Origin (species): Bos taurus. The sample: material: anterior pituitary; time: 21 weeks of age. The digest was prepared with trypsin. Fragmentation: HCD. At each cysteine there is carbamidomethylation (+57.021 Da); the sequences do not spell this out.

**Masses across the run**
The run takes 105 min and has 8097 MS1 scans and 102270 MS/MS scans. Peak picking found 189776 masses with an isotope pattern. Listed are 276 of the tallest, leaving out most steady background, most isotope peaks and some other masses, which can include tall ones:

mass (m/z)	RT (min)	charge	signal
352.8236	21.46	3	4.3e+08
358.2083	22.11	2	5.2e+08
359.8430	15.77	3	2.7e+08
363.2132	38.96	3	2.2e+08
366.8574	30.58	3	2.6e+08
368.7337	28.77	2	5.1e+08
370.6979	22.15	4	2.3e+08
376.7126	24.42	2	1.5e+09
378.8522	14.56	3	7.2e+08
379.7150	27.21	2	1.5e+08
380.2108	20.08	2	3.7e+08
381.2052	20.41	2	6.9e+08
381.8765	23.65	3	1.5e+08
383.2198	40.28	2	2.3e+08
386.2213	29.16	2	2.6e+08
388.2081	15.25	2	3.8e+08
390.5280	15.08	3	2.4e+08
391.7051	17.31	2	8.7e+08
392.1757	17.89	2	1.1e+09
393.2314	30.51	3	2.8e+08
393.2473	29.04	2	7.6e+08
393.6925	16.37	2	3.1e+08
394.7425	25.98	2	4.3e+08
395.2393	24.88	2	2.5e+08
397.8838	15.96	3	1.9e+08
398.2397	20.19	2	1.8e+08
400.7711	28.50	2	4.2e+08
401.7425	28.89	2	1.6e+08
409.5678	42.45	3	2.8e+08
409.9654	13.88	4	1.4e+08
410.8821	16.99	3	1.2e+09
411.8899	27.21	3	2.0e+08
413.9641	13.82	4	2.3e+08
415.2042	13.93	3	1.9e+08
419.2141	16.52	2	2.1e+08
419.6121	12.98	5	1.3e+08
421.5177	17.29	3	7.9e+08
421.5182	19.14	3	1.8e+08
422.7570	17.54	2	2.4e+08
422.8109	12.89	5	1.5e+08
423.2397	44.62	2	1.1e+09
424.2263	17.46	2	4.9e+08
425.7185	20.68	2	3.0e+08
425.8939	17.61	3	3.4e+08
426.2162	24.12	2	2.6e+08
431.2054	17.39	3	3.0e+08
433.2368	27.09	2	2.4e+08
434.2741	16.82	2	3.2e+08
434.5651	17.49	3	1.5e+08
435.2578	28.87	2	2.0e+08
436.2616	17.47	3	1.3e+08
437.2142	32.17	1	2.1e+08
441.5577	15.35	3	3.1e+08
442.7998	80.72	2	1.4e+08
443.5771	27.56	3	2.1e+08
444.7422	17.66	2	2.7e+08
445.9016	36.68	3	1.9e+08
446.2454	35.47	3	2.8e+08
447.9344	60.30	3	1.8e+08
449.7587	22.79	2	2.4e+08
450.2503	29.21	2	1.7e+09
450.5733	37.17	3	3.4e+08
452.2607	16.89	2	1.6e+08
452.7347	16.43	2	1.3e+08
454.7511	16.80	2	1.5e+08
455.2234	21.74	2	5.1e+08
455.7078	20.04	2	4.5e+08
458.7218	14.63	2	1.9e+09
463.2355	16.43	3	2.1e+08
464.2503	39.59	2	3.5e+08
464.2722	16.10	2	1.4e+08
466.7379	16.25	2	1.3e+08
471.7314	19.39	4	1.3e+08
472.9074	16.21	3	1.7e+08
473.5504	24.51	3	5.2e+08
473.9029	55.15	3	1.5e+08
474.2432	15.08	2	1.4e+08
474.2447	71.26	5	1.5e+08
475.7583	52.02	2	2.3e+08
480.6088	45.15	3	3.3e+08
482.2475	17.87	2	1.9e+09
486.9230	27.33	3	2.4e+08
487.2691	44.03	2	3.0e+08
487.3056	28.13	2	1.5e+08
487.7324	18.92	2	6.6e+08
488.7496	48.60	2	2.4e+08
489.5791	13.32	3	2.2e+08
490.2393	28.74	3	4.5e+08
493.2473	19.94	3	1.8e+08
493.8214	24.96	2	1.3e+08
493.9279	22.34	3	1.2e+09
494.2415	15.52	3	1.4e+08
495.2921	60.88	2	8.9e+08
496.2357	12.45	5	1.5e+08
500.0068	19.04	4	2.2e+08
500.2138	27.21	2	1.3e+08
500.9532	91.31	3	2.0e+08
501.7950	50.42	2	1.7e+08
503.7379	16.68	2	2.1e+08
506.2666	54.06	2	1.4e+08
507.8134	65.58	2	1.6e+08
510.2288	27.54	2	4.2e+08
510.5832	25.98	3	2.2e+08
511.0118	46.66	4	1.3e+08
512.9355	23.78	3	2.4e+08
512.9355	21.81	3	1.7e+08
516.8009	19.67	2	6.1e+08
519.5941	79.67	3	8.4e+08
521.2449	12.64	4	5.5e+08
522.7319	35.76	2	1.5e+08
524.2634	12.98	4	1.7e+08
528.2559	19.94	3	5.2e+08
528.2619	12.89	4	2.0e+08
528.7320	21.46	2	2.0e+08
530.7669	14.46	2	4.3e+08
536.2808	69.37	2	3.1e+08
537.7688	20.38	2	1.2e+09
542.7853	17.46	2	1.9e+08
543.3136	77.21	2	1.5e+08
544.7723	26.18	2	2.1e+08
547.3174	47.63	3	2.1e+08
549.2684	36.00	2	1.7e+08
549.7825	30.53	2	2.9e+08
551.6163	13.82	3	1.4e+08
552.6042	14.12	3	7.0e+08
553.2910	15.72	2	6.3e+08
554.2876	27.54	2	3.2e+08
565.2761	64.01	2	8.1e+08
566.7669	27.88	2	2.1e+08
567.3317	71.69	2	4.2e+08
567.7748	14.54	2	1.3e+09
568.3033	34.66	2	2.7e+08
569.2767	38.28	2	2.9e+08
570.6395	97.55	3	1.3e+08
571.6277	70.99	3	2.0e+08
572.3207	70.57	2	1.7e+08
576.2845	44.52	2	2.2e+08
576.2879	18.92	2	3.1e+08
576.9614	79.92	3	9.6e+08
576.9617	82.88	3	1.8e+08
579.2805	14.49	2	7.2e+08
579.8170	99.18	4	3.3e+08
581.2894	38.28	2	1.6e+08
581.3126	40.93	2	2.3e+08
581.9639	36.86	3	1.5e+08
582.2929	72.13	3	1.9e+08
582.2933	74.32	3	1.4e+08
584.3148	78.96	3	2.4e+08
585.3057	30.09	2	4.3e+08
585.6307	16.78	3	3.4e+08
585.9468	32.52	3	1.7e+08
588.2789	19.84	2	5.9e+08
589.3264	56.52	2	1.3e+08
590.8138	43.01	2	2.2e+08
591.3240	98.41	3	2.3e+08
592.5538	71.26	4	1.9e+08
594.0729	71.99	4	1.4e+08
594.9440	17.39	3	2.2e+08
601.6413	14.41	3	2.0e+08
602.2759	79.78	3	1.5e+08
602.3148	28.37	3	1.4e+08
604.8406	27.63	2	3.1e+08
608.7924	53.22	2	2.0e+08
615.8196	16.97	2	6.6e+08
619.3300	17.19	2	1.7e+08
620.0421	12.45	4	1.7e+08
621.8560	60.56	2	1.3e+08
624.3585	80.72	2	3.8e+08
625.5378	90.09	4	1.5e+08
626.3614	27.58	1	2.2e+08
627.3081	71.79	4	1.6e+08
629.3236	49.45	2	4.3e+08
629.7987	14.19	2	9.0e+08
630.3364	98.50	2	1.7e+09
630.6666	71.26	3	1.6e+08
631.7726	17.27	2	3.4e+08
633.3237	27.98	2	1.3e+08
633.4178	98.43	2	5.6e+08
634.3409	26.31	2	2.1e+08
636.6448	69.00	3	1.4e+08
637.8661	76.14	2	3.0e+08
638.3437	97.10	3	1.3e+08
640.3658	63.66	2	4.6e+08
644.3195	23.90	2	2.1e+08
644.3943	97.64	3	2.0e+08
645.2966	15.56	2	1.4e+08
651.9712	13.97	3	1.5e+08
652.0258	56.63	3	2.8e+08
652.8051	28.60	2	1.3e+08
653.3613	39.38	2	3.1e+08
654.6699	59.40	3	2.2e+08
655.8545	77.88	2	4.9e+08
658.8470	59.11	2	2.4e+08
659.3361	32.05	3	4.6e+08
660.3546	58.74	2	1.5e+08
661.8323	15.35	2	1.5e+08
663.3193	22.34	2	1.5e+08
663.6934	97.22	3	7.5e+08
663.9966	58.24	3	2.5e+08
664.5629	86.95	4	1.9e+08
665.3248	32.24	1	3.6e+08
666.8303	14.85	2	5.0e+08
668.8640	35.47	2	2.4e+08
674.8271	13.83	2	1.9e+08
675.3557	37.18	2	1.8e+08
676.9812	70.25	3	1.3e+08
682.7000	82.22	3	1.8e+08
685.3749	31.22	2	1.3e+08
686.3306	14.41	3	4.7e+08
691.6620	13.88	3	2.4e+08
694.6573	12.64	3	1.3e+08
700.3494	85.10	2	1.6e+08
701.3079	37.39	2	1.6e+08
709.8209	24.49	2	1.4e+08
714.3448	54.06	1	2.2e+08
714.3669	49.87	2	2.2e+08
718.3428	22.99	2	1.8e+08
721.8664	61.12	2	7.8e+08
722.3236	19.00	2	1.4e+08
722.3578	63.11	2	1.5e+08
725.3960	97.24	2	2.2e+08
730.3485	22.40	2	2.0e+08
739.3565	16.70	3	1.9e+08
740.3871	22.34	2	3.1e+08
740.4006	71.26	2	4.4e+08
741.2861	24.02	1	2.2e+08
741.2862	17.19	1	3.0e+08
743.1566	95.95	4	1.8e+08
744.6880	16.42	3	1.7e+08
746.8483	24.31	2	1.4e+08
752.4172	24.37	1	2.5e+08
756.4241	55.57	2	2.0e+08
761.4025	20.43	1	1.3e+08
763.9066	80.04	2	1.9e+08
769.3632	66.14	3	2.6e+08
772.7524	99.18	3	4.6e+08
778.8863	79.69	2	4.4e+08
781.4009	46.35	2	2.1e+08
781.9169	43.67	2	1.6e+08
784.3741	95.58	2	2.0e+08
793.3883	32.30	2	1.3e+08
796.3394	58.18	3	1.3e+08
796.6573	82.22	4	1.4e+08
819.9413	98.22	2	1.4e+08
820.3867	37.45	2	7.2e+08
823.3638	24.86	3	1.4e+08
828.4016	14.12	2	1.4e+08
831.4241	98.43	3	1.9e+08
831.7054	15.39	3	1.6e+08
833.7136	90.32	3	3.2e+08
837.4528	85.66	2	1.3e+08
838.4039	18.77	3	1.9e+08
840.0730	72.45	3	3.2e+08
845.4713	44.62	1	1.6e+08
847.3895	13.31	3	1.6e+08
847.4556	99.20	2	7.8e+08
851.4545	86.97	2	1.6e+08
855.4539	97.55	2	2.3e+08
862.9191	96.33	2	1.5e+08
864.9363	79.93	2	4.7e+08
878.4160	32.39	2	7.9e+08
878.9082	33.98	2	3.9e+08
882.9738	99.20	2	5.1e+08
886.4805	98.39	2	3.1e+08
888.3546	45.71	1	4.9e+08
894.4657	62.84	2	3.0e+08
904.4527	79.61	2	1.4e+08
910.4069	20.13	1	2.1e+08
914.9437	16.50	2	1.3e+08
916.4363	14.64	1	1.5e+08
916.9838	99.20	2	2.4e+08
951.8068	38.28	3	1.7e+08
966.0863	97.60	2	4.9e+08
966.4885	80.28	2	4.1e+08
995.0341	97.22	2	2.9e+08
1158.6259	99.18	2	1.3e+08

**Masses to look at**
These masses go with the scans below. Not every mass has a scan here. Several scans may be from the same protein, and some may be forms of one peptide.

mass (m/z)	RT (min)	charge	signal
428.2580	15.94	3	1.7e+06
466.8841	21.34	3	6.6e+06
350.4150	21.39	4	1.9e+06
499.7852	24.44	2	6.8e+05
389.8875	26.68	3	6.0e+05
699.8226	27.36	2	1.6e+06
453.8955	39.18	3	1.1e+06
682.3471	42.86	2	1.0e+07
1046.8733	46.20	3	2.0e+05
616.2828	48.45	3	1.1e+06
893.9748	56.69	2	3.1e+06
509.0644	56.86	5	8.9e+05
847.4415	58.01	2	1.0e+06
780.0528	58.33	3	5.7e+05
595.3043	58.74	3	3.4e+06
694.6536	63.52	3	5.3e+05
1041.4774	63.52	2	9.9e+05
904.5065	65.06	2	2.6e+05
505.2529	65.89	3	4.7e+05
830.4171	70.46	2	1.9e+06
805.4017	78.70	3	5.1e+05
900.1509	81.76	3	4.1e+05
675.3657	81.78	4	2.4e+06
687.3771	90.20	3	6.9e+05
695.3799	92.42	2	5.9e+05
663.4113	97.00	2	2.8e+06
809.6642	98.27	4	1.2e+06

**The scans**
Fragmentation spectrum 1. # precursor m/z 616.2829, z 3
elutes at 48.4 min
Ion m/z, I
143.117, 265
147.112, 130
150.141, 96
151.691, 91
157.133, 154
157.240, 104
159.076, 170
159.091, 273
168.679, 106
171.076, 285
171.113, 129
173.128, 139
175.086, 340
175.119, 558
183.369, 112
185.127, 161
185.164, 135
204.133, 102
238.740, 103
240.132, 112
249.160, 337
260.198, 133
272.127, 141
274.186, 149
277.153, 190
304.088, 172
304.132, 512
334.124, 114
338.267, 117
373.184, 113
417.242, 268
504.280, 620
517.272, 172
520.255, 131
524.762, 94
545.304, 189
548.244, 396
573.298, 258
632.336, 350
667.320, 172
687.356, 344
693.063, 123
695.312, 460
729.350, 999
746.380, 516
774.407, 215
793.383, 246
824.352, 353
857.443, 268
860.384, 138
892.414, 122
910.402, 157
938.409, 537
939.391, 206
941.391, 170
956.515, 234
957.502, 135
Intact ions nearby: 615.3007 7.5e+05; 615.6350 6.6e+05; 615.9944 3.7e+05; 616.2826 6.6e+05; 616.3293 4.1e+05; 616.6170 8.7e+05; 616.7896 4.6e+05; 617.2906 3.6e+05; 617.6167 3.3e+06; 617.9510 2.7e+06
Fragment annotation: 175.12 (y1 +R), 417.24 (y3 +LE), 504.28 (y4 +S), 632.34 (y5 +Q), 746.38 (y6 +N), 548.24 (b4), 695.31 (b5 +F), 824.35 (b6 +E), 938.41 (b7 +N), 729.35 (y6-NH3), 892.41 (y7-NH3), 373.18 (a3), 520.26 (a4), 667.32 (a5), 910.40 (a7)
Putative peptide: DREFFENYNQSLER, 0.99
Protein: Superkiller complex protein 3 (SKIC3, A0A3Q1M8Y4)

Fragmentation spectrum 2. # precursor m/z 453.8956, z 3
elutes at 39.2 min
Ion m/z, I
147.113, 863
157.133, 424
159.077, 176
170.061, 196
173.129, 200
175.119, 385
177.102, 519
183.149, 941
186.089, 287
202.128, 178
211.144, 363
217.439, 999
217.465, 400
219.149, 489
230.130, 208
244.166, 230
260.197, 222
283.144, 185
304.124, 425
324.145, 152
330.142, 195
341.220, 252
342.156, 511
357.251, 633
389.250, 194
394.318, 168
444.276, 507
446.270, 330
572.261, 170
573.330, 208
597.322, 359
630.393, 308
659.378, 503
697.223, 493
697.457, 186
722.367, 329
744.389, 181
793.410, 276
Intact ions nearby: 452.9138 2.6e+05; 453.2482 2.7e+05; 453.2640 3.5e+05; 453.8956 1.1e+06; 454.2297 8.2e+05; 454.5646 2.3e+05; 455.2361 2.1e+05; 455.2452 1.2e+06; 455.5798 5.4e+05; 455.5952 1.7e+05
Fragment annotation: 147.11 (y1 +K), 260.20 (y2 +L), 357.25 (y3 +P), 444.28 (y4 +S), 573.33 (y5 +E), 342.16 (b3 +GFH), 572.26 (b5 +MV), 324.15 (b3-H2O), 177.10 (a2)
Putative peptide: GFHMVTNESPLK, 0.99
Protein: Ubiquitin-protein ligase E3A (UBE3A, A4IFN7)

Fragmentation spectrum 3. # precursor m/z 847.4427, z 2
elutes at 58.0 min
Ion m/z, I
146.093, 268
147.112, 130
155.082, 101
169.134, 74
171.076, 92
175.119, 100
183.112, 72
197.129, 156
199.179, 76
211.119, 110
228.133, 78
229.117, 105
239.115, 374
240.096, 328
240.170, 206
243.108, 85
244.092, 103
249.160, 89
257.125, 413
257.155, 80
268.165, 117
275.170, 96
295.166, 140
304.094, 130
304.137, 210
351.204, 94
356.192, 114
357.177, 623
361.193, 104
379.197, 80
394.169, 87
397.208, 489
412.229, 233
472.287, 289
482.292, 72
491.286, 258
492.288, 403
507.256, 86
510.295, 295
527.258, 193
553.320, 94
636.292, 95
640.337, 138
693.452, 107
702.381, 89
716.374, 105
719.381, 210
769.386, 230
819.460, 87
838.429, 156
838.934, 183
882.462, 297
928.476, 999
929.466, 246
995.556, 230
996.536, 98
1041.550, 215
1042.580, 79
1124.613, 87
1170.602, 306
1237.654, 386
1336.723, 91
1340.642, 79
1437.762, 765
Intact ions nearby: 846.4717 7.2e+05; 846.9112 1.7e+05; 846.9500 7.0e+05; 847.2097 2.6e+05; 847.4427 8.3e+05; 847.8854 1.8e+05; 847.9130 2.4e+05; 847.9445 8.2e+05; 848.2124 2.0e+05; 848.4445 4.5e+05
Fragment annotation: 175.12 (y1 +R), 472.29 (y4 +PSL), 702.38 (y6 +TE), 928.48 (y8 +PE), 1041.55 (y9 +L), 1170.60 (y10 +E), 1437.76 (y13 +PGI), 719.38 (y13²⁺), 257.13 (b2 +QQ), 239.12 (b2-H2O), 240.10 (b2-NH3), 394.17 (b4-NH3), 507.26 (b5-NH3), 838.93 (precursor-NH3²⁺), 268.17 (internal PGI), 397.21 (internal PGIE), 510.30 (internal PGIEL)
Putative peptide: QQPGIELPETEPSLR, 0.99
Protein: Zinc finger protein 512 (ZNF512, A4FV61)

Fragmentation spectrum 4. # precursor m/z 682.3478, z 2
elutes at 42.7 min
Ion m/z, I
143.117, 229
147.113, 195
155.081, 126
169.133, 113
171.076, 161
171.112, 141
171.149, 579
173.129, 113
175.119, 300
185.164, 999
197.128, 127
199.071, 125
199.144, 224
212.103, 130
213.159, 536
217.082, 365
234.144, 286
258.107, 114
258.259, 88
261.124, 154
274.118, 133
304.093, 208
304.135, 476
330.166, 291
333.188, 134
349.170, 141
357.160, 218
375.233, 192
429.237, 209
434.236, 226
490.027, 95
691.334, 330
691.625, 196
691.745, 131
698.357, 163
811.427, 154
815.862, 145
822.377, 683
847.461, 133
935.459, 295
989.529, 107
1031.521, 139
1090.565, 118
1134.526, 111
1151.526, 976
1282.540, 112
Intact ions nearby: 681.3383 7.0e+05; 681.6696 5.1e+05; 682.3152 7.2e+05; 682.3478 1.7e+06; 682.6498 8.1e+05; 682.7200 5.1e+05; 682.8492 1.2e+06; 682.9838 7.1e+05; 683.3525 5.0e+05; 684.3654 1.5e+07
Fragment annotation: 175.12 (y1 +R), 333.19 (y3 +GT), 434.24 (y4 +T), 691.33 (y6 +QE), 822.38 (y7 +M), 935.46 (y8 +I), 1151.53 (y10 +SE), 213.16 (b2 +LV), 429.24 (b4 +SE), 185.16 (a2), 199.07 (internal SE-H2O), 217.08 (internal SE), 258.11 (internal QE), 330.17 (internal SEI)
Putative peptide: LVSEIMQETGTR, 0.99
Protein: Vigilin (HDLBP, A0A3Q1NND0)

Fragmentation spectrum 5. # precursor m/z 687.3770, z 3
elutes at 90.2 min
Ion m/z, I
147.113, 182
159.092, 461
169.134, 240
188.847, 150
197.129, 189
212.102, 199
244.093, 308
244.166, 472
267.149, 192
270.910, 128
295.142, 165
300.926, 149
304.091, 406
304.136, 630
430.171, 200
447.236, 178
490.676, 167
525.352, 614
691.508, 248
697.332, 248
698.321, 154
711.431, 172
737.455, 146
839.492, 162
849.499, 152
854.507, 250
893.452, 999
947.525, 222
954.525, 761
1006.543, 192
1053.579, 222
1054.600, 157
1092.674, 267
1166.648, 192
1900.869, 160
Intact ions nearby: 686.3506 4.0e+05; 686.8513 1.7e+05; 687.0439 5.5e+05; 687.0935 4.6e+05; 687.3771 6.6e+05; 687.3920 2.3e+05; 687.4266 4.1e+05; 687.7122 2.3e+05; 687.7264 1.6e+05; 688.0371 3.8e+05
Fragment annotation: 147.11 (y1 +K), 697.33 (y5), 893.45 (y7 +PV), 447.24 (y7²⁺), 1006.54 (y8 +L), 525.35 (b5), 711.43 (b6 +W), 839.49 (b7 +Q), 954.53 (b8 +D), 1053.58 (b9 +V), 1166.65 (b10 +L), 169.13 (internal PV-CO), 197.13 (internal PV), 244.09 (internal QD), 430.17 (internal WQD), 159.09 (imm(W))
Putative peptide: RLGVVWQDVLPVNIYCK selected as M+1, 0.99
Protein: Centromere/kinetochore protein zw10 homolog (ZW10, A0AAF6DLP6)

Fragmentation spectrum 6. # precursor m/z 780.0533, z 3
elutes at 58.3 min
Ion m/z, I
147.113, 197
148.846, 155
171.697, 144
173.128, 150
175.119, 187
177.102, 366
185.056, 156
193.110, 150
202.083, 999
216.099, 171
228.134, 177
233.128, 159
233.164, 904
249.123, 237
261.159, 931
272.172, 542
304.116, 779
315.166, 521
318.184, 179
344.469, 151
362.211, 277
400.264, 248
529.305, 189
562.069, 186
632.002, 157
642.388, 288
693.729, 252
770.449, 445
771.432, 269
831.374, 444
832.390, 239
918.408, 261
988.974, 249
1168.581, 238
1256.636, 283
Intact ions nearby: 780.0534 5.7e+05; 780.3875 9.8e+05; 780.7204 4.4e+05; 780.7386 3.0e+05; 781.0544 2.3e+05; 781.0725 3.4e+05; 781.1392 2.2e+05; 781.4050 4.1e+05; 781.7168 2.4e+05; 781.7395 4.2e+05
Fragment annotation: 175.12 (y1 +R), 272.17 (y2 +P), 400.26 (y3 +K), 529.31 (y4 +E), 642.39 (y5 +I), 771.43 (y6 +E), 1256.64 (y10), 988.97 (y16²⁺), 261.16 (b2 +LF), 362.21 (b3 +T), 233.16 (a2)
Putative peptide: LFTPYTETEIENEEIEKPR, 0.99
Protein: Rab proteins geranylgeranyltransferase component A (CHM, F1MS24)

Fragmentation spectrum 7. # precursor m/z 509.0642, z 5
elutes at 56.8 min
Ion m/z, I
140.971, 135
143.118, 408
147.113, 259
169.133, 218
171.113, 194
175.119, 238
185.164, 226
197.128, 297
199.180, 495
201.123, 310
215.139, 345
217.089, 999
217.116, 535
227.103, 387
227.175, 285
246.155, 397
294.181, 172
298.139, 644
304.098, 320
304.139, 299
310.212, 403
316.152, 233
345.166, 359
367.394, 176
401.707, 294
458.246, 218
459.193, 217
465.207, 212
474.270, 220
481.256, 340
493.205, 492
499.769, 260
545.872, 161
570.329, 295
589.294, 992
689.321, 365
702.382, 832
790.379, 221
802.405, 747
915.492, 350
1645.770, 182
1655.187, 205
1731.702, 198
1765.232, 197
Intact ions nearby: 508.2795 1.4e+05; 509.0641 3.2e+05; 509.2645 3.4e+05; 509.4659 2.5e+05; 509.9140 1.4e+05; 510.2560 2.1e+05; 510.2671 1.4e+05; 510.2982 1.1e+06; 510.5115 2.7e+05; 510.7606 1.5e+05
Fragment annotation: no ion series assigned
Putative peptide: no peptide assigned

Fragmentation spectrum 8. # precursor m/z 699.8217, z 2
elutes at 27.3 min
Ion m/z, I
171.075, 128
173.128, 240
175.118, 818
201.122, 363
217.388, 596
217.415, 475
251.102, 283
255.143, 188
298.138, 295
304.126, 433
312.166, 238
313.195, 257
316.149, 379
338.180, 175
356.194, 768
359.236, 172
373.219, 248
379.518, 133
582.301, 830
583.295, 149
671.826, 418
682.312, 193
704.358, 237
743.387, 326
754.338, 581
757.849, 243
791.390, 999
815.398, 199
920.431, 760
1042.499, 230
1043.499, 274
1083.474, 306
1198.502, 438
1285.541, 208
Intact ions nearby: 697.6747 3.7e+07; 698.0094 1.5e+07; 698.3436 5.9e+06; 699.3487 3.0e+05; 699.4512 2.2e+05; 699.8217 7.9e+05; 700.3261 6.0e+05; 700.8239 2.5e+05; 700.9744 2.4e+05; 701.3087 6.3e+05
Fragment annotation: 175.12 (y1 +R), 359.24 (y3 +AI), 704.36 (y6 +SEE), 791.39 (y7 +S), 920.43 (y8 +E), 1083.47 (y9 +Y), 1198.50 (y10 +D), 1285.54 (y11 +S), 201.12 (b2 +LS), 316.15 (b3 +D), 298.14 (b3-H2O), 173.13 (a2)
Putative peptide: LSDYESSEEAIR, 0.99
Protein: Superkiller complex protein 3 (SKIC3, A0A3Q1M8Y4)

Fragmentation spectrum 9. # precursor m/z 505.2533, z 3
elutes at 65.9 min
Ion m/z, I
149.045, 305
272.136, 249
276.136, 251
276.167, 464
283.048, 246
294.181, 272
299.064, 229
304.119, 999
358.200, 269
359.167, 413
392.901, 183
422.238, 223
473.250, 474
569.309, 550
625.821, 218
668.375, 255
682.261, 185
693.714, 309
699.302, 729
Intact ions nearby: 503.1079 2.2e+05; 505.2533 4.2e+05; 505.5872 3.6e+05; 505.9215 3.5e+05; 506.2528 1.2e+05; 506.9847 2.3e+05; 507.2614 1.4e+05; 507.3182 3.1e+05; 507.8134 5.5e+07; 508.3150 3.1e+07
Fragment annotation: 294.18 (y2 +FK), 422.24 (y3 +Q), 569.31 (y4 +F), 668.38 (y5 +V), 272.14 (b2 +RD), 359.17 (b3 +S), 699.30 (b6 +PQD)
Putative peptide: RDSPQDFVFQFK, 0.99
Protein: MHC class II (BoLA-DQB, Q30311)

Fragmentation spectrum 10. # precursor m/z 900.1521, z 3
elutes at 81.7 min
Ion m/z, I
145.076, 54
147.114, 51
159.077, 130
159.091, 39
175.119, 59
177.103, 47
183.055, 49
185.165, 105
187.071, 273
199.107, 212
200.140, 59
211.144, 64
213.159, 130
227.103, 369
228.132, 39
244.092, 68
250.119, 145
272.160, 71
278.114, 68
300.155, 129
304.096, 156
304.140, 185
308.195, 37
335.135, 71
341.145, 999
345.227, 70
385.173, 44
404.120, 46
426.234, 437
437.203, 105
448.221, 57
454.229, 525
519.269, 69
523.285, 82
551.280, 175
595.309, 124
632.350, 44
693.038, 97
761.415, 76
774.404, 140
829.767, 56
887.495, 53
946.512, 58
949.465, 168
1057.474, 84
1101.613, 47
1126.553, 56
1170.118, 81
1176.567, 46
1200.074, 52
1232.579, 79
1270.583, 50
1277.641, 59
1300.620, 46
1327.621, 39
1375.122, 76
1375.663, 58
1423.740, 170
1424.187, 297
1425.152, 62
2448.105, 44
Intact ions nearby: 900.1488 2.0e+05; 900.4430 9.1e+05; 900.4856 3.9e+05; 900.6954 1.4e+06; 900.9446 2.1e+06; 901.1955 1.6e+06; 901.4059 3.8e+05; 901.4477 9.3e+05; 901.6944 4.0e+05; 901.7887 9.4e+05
Fragment annotation: 175.12 (y1 +R), 345.23 (y3 +AV), 774.40 (y7), 887.50 (y8 +I), 1101.61 (y10 +TI), 1170.12 (y21²⁺), 213.16 (b2 +IV), 185.17 (a2)
Putative peptide: IVFPAAEDREQDLITIIGKEDAVR, 0.90
Protein: Vigilin (HDLBP, A0A3Q1NND0)

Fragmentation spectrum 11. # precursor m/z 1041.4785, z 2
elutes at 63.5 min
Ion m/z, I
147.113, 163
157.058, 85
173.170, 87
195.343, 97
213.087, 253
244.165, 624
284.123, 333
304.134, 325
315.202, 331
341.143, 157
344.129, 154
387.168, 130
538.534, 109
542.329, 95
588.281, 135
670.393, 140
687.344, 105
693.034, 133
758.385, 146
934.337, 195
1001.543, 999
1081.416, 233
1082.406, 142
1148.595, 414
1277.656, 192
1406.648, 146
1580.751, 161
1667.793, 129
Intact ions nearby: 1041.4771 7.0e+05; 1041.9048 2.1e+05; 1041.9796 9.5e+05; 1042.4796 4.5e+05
Fragment annotation: 147.11 (y1 +K), 244.17 (y2 +P), 315.20 (y3 +A), 542.33 (y5 +QV), 670.39 (y7 +GA), 1001.54 (y10 +PSF), 1148.60 (y11 +F), 1277.66 (y12 +E), 1580.75 (y15 +SSE), 1667.79 (y16 +S), 284.12 (b3 +APD), 934.34 (b9), 1081.42 (b10 +F), 213.09 (internal PD), 344.13 (internal PDM), 588.28 (internal PSFGAQ)
Putative peptide: APDMSSSEEFPSFGAQVAPK, 0.99
Protein: Vigilin (HDLBP, A0A3Q1NND0)

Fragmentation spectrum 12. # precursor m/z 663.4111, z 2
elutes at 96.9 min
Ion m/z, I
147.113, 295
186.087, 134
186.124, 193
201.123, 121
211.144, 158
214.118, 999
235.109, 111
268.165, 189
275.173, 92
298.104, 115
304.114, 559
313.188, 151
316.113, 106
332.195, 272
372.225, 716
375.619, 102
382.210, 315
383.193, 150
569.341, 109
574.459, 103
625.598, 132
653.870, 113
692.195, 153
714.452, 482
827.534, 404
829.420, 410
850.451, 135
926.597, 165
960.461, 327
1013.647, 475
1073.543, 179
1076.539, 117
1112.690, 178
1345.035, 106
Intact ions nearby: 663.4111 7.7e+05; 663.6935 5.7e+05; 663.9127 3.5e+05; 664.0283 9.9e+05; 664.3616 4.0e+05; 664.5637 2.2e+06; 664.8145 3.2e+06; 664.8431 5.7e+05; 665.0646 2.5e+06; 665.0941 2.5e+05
Fragment annotation: 147.11 (y1 +K), 275.17 (y2 +Q), 332.20 (y3 +G), 714.45 (y7), 827.53 (y8 +L), 926.60 (y9 +V), 1013.65 (y10 +S), 1112.69 (y11 +V), 214.12 (b2 +VN), 313.19 (b3 +V), 382.21 (b4-H2O), 383.19 (b4-NH3), 186.12 (a2), 186.09 (internal GQ)
Putative peptide: VNVSVLGVLLGQK, 0.99
Protein: Superkiller complex protein 3 (SKIC3, A0A3Q1M8Y4)
Apparently also in the isolation window: RLLEGMEMIFGQVIPGAK [z=3] - 372.23 (y4), 569.34 (b5), 829.42 (b7), 960.46 (b8), 1073.54 (b9)

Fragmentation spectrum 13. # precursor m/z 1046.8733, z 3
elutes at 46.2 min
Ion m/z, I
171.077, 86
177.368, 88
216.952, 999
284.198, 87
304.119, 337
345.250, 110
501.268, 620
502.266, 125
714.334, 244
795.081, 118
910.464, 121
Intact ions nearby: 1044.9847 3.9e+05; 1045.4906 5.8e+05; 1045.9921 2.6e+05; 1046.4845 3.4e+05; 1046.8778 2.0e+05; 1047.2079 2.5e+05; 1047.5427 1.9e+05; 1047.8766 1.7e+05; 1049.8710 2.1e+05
Fragment annotation: 501.27 (y4), 714.33 (b6), 910.46 (b8 +PV)
Putative peptide: VVDREDPVPAASPVTHAGASVGPVETVPQEK, 0.60
Protein: Protein 4.1 (EPB41L2, A0A3Q1LWK1), if the peptide is right

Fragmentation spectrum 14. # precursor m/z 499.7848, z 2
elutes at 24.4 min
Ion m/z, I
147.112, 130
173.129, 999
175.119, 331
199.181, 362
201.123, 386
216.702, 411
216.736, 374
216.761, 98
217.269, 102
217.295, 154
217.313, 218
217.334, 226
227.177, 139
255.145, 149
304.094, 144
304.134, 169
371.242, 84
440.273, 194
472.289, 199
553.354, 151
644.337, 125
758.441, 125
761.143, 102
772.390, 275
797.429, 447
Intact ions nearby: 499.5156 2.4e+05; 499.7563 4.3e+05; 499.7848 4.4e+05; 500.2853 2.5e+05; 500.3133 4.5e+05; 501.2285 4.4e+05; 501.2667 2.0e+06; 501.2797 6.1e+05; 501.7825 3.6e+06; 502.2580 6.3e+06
Fragment annotation: 175.12 (y1 +R), 371.24 (y3 +PV), 472.29 (y4 +T), 644.34 (y6 +GD), 772.39 (y7 +Q), 227.18 (b2 +LL), 199.18 (a2)
Putative peptide: LLQGDTPVR, 0.99
Protein: Periostin (POSTN, D1Z308)

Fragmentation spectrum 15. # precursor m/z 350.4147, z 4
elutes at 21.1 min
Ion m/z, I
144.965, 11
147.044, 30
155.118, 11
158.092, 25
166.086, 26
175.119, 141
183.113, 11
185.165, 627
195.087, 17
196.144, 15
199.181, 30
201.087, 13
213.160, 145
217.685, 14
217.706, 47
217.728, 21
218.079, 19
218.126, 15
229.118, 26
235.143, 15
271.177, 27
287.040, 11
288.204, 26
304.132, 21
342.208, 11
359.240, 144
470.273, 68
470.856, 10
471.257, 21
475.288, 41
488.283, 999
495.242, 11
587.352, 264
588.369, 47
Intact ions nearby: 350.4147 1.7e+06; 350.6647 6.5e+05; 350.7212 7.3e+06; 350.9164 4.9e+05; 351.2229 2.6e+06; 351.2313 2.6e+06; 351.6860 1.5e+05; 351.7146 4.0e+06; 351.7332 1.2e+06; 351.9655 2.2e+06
Fragment annotation: 175.12 (y1 +R), 288.20 (y2 +I), 359.24 (y3 +A), 488.28 (y4 +E), 158.09 (y1-NH3), 271.18 (y2-NH3), 342.21 (y3-NH3), 470.27 (y4-H2O), 471.26 (y4-NH3), 183.11 (b2-H2O), 201.09 (internal EA)
Putative peptide: LSDYESSEEAIR, 0.90
Protein: Superkiller complex protein 3 (SKIC3, A0A3Q1M8Y4)

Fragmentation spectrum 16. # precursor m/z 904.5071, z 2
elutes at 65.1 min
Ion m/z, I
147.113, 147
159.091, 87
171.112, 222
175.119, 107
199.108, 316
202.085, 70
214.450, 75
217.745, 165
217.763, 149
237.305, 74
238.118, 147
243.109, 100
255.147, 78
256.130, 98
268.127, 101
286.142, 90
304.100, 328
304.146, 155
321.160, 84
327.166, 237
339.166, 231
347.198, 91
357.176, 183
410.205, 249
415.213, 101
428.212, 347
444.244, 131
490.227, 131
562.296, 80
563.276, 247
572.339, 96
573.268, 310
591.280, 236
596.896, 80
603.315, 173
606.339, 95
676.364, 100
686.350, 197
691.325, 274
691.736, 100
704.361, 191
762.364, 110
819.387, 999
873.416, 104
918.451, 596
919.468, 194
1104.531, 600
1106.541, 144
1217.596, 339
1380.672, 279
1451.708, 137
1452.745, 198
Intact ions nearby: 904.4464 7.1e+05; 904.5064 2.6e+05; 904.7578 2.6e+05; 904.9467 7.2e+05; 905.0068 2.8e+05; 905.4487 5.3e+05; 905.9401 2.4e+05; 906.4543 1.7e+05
Fragment annotation: 147.11 (y1 +K), 347.20 (y3 +AE), 444.24 (y4 +P), 572.34 (y5 +K), 243.11 (b3 +NGA), 606.34 (b6 +IHI), 562.30 (b10²⁺), 339.17 (b4-NH3), 1106.54 (b10-NH3)
Putative peptide: NGAIHIFQEIIKPAEK, 0.90
Protein: Periostin (POSTN, D1Z308)

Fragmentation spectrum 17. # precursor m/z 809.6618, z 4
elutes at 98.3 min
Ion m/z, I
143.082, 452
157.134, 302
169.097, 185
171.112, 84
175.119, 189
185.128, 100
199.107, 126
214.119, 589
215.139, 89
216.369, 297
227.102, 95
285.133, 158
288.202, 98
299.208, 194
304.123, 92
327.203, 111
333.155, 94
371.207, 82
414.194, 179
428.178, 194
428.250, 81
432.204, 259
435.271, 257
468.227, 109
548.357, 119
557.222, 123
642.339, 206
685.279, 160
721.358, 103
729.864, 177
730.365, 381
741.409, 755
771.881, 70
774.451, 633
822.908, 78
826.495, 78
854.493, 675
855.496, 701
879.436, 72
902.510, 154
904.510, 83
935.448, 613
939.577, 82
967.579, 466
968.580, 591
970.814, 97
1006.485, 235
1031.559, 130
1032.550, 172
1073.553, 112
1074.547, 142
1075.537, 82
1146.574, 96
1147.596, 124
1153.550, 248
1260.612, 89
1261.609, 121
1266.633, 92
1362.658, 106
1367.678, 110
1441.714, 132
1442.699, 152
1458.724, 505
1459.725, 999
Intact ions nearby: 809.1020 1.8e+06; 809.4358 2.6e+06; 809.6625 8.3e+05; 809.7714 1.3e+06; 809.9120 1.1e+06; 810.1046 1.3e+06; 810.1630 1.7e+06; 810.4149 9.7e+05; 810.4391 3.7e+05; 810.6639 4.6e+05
Fragment annotation: 935.45 (y8), 468.23 (y8²⁺), 1006.49 (y9 +A), 1153.55 (y10 +F), 1266.63 (y11 +L), 1367.68 (y12 +T), 1075.54 (y19²⁺), 143.08 (b2 +AA), 214.12 (b3 +A), 327.20 (b4 +I), 428.25 (b5 +T), 299.21 (a4)
Putative peptide: AAAITSDILETLGRDGHFTLFAPTNEAFEK, 0.90
Protein: Periostin (POSTN, D1Z308)
Apparently also in the isolation window: HFFPIVIIPTNDEQPEIFIR [z=3] - 175.12 (y1), 285.13 (b2), 288.20 (y2), 432.20 (b3), 435.27 (y3), 548.36 (y4), 642.34 (b5), 741.41 (b6), 774.45 (y6), 854.49 (b7), 902.51 (y7), 967.58 (b8), 1031.56 (y8), 1146.57 (y9), 1458.72 (y12)

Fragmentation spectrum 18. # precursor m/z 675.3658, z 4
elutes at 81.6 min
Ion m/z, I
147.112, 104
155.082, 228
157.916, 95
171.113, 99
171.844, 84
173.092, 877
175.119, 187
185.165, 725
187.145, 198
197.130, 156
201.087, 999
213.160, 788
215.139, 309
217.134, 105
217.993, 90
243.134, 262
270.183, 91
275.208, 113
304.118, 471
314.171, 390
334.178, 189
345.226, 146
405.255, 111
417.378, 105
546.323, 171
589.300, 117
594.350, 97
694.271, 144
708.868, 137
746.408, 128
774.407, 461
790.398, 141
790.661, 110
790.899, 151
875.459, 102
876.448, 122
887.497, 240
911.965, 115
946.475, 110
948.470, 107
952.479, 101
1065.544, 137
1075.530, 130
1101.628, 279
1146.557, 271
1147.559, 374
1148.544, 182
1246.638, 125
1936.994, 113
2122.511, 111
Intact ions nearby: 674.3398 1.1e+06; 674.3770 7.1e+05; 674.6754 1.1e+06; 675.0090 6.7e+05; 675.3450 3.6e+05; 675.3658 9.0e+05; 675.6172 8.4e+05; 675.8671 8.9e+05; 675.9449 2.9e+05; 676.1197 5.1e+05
The same neutral mass as scan 10, in a different charge state and at about the same time. Recurring here: that scan's b2, y1, y3, y7, y8 and y10.
Fragment annotation: 175.12 (y1 +R), 345.23 (y3 +AV), 589.30 (y5 +ED), 774.41 (y7 +GK), 887.50 (y8 +I), 1101.63 (y10 +TI), 213.16 (b2 +IV), 790.90 (b14-NH3²⁺), 185.17 (a2)
Putative peptide: IVFPAAEDREQDLITIIGKEDAVR, 0.90
Protein: Vigilin (HDLBP, A0A3Q1NND0)
Apparently also in the isolation window: AELEYGLVAEAEAEAAEKK [z=3] - 147.11 (y1), 201.09 (b2), 275.21 (y2), 314.17 (b3), 546.32 (y5), 746.41 (y7), 1075.53 (b10)

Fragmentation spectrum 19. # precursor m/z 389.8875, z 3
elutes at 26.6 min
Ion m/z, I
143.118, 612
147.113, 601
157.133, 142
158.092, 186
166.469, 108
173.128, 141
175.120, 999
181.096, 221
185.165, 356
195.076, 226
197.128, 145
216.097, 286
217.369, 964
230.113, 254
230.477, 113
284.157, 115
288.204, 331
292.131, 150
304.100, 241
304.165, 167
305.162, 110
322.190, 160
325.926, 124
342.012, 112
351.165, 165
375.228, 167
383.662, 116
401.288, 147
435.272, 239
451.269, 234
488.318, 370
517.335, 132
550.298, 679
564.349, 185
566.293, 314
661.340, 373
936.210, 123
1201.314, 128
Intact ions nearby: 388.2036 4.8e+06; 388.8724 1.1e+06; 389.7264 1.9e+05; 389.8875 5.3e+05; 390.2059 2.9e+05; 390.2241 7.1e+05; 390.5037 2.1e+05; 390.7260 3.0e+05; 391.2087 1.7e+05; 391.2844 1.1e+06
Fragment annotation: 175.12 (y1 +R), 288.20 (y2 +I), 401.29 (y3 +L), 488.32 (y4 +S), 566.29 (b5), 158.09 (y1-NH3), 451.27 (internal HTLV)
Putative peptide: DHTLVNSLIR, 0.99
Protein: DENN domain containing 5A (DENND5A, A0AAA9SAM7)

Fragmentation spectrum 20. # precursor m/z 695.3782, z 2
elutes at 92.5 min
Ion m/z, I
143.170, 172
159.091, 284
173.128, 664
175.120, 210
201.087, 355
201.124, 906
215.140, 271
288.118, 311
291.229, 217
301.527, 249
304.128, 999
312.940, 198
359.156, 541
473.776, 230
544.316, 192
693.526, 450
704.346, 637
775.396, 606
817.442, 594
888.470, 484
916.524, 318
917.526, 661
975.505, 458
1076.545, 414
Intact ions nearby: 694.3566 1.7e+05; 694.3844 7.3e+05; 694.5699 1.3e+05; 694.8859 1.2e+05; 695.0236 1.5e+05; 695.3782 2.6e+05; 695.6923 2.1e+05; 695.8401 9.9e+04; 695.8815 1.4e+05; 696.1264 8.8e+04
Fragment annotation: 175.12 (y1 +R), 544.32 (y5), 704.35 (y6 +C), 817.44 (y7 +I), 888.47 (y8 +A), 975.51 (y9 +S), 1076.55 (y10 +T), 201.12 (b2 +SL), 173.13 (a2), 215.14 (internal LT)
Putative peptide: SLLTSAICALQGR, 0.99
Protein: Superkiller complex protein 3 (SKIC3, A0A3Q1M8Y4)

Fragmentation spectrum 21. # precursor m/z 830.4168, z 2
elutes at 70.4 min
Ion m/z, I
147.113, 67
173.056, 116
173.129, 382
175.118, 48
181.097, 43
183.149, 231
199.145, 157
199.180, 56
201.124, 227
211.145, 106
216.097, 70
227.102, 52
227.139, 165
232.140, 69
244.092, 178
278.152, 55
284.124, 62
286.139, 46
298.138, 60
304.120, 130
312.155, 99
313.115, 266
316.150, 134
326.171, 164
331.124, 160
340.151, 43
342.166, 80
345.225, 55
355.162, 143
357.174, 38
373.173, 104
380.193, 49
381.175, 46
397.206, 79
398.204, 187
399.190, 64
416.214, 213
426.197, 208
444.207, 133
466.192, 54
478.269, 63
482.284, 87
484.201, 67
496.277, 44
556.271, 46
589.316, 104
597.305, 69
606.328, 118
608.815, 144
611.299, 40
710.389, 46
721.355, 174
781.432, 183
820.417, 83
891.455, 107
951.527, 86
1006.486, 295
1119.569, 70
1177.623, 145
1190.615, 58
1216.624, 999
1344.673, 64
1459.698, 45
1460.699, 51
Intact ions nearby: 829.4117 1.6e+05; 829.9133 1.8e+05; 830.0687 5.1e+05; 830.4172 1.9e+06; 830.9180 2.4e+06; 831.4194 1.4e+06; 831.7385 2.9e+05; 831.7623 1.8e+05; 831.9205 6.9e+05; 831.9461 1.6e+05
Fragment annotation: 147.11 (y1 +K), 278.15 (y2 +M), 478.27 (y4 +SL), 606.33 (y5 +Q), 721.36 (y6 +D), 820.42 (y7 +V), 891.46 (y8 +A), 1006.49 (y9 +D), 1119.57 (y10 +I), 1216.62 (y11 +P), 608.82 (y11²⁺), 1344.67 (y13 +GA), 1459.70 (y14 +D), 201.12 (b2 +SL), 316.15 (b3 +D), 373.17 (b4 +G), 444.21 (b5 +A), 298.14 (b3-H2O), 355.16 (b4-H2O), 426.20 (b5-H2O), 173.13 (a2), 416.21 (a5), 173.06 (internal DG), 183.15 (internal PI-CO), 211.15 (internal PI), 216.10 (internal QS), 244.09 (internal DQ), 286.14 (internal LDG), 313.12 (internal DQS-H2O), 326.17 (internal PID), 331.12 (internal DQS), 357.17 (internal LDGA), 397.21 (internal APID), 496.28 (internal PIDAV), 611.30 (internal PIDAVD), 1460.70 (y14+i)
Putative peptide: SLDGAPIDAVDQSLMK, 0.99
Protein: Protein 4.1 (EPB41L2, A0A3Q1LWK1)

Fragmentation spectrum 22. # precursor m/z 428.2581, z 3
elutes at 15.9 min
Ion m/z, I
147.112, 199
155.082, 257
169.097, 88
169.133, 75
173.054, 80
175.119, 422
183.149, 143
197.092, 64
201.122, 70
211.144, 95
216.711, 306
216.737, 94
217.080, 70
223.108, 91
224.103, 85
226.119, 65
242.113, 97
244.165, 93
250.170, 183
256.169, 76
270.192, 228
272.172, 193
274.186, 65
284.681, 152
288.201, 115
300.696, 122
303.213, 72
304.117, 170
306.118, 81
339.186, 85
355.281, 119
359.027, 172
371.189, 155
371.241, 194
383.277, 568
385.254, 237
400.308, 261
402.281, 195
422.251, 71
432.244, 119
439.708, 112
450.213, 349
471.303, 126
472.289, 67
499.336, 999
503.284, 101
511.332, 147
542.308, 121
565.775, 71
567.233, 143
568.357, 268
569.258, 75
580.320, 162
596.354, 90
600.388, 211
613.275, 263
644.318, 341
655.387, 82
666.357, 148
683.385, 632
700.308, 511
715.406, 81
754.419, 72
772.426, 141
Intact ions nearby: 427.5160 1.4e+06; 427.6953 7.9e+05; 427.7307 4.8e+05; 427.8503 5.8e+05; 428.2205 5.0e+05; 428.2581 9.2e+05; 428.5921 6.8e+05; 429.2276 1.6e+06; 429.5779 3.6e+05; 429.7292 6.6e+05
Fragment annotation: 147.11 (y1 +K), 303.21 (y2 +R), 402.28 (y3 +V), 499.34 (y4 +P), 250.17 (y4²⁺), 600.39 (y5 +T), 300.70 (y5²⁺), 715.41 (y6 +D), 772.43 (y7 +G), 270.19 (b2 +RL), 383.28 (b3 +L), 511.33 (b4 +Q), 256.17 (b4²⁺), 568.36 (b5 +G), 284.68 (b5²⁺), 683.39 (b6 +D), 385.25 (y3-NH3), 754.42 (y7-H2O), 666.36 (b6-NH3), 432.24 (b8-H2O²⁺), 355.28 (a3), 655.39 (a6), 422.25 (precursor-H2O³⁺), 173.05 (internal GD), 217.08 (internal DT)
Putative peptide: RLLQGDTPVRK, 0.99
Protein: Periostin (POSTN, D1Z308)
Apparently also in the isolation window: GPSYGMSR [z=2] - 155.08 (b2), 175.12 (y1), 242.11 (b3), 450.21 (y4), 613.28 (y5), 700.31 (y6)

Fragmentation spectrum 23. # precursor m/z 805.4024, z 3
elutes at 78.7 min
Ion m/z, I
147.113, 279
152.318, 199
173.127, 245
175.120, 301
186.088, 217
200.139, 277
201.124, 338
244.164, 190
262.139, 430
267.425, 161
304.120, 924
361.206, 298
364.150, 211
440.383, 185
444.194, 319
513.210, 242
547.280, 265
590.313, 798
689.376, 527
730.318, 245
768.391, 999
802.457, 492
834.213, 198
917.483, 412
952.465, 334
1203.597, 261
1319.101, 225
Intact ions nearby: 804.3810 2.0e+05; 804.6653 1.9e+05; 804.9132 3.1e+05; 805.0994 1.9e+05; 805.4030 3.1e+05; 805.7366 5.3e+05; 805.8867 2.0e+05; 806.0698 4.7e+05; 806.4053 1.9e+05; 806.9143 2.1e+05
Fragment annotation: 147.11 (y1 +K), 262.14 (y2 +D), 361.21 (y3 +V), 590.31 (y5 +TQ), 689.38 (y6 +V), 802.46 (y7 +L), 917.48 (y8 +D), 768.39 (b6), 952.47 (b8 +PS), 173.13 (internal VT-CO), 201.12 (internal VT), 364.15 (internal SEF)
Putative peptide: KYSEFLPSMQSAQDLVTQVDK, 0.90
Protein: Centromere/kinetochore protein zw10 homolog (ZW10, A0AAF6DLP6)

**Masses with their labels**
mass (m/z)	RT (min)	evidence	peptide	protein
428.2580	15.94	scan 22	RLLQGDTPVRK	POSTN
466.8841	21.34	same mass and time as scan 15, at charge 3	LSDYESSEEAIR	SKIC3
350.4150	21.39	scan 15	LSDYESSEEAIR	SKIC3
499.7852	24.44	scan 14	LLQGDTPVR	POSTN
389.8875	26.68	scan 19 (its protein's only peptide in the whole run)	DHTLVNSLIR	DENND5A (rests on one peptide)
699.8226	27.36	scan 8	LSDYESSEEAIR	SKIC3
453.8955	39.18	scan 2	GFHMVTNESPLK	UBE3A
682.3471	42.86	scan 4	LVSEIMQETGTR	HDLBP
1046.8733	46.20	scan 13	VVDREDPVPAASPVTHAGASVGPVETVPQEK (uncertain)	EPB41L2, if the peptide is right
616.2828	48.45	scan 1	DREFFENYNQSLER	SKIC3
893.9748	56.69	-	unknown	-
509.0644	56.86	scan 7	unknown	-
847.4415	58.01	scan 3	QQPGIELPETEPSLR	ZNF512
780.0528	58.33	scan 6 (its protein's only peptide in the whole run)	LFTPYTETEIENEEIEKPR	CHM (rests on one peptide)
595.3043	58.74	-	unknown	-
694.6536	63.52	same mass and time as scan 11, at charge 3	APDMSSSEEFPSFGAQVAPK	HDLBP
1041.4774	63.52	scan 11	APDMSSSEEFPSFGAQVAPK	HDLBP
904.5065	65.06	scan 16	NGAIHIFQEIIKPAEK	POSTN
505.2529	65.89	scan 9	RDSPQDFVFQFK	BoLA-DQB
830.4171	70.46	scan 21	SLDGAPIDAVDQSLMK	EPB41L2
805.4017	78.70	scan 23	KYSEFLPSMQSAQDLVTQVDK	ZW10
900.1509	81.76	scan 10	IVFPAAEDREQDLITIIGKEDAVR	HDLBP
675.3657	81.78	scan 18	IVFPAAEDREQDLITIIGKEDAVR	HDLBP
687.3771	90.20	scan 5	RLGVVWQDVLPVNIYCK selected as M+1	ZW10
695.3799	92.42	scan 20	SLLTSAICALQGR	SKIC3
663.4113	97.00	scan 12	VNVSVLGVLLGQK	SKIC3
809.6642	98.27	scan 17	AAAITSDILETLGRDGHFTLFAPTNEAFEK	POSTN

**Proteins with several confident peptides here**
- Scans 1, 8, 12, 15 and 20: 4 peptides of Superkiller complex protein 3 (SKIC3, A0A3Q1M8Y4). These scans cover residues 572-583, 944-956, 1370-1382 and 1521-1534 of its 1772 residues.
- Scans 4, 10, 11 and 18: 3 peptides of Vigilin (HDLBP, A0A3Q1NND0). These scans cover residues 244-255, 761-784 and 1241-1260 of its 1268 residues.
- Scans 5 and 23: 2 peptides of Centromere/kinetochore protein zw10 homolog (ZW10, A0AAF6DLP6). These scans cover residues 45-65 and 641-657 of its 785 residues.
- Scans 14, 16, 17 and 22: 4 peptides of Periostin (POSTN, D1Z308). These scans cover residues 252-281, 482-497 and 806-816 of its 836 residues.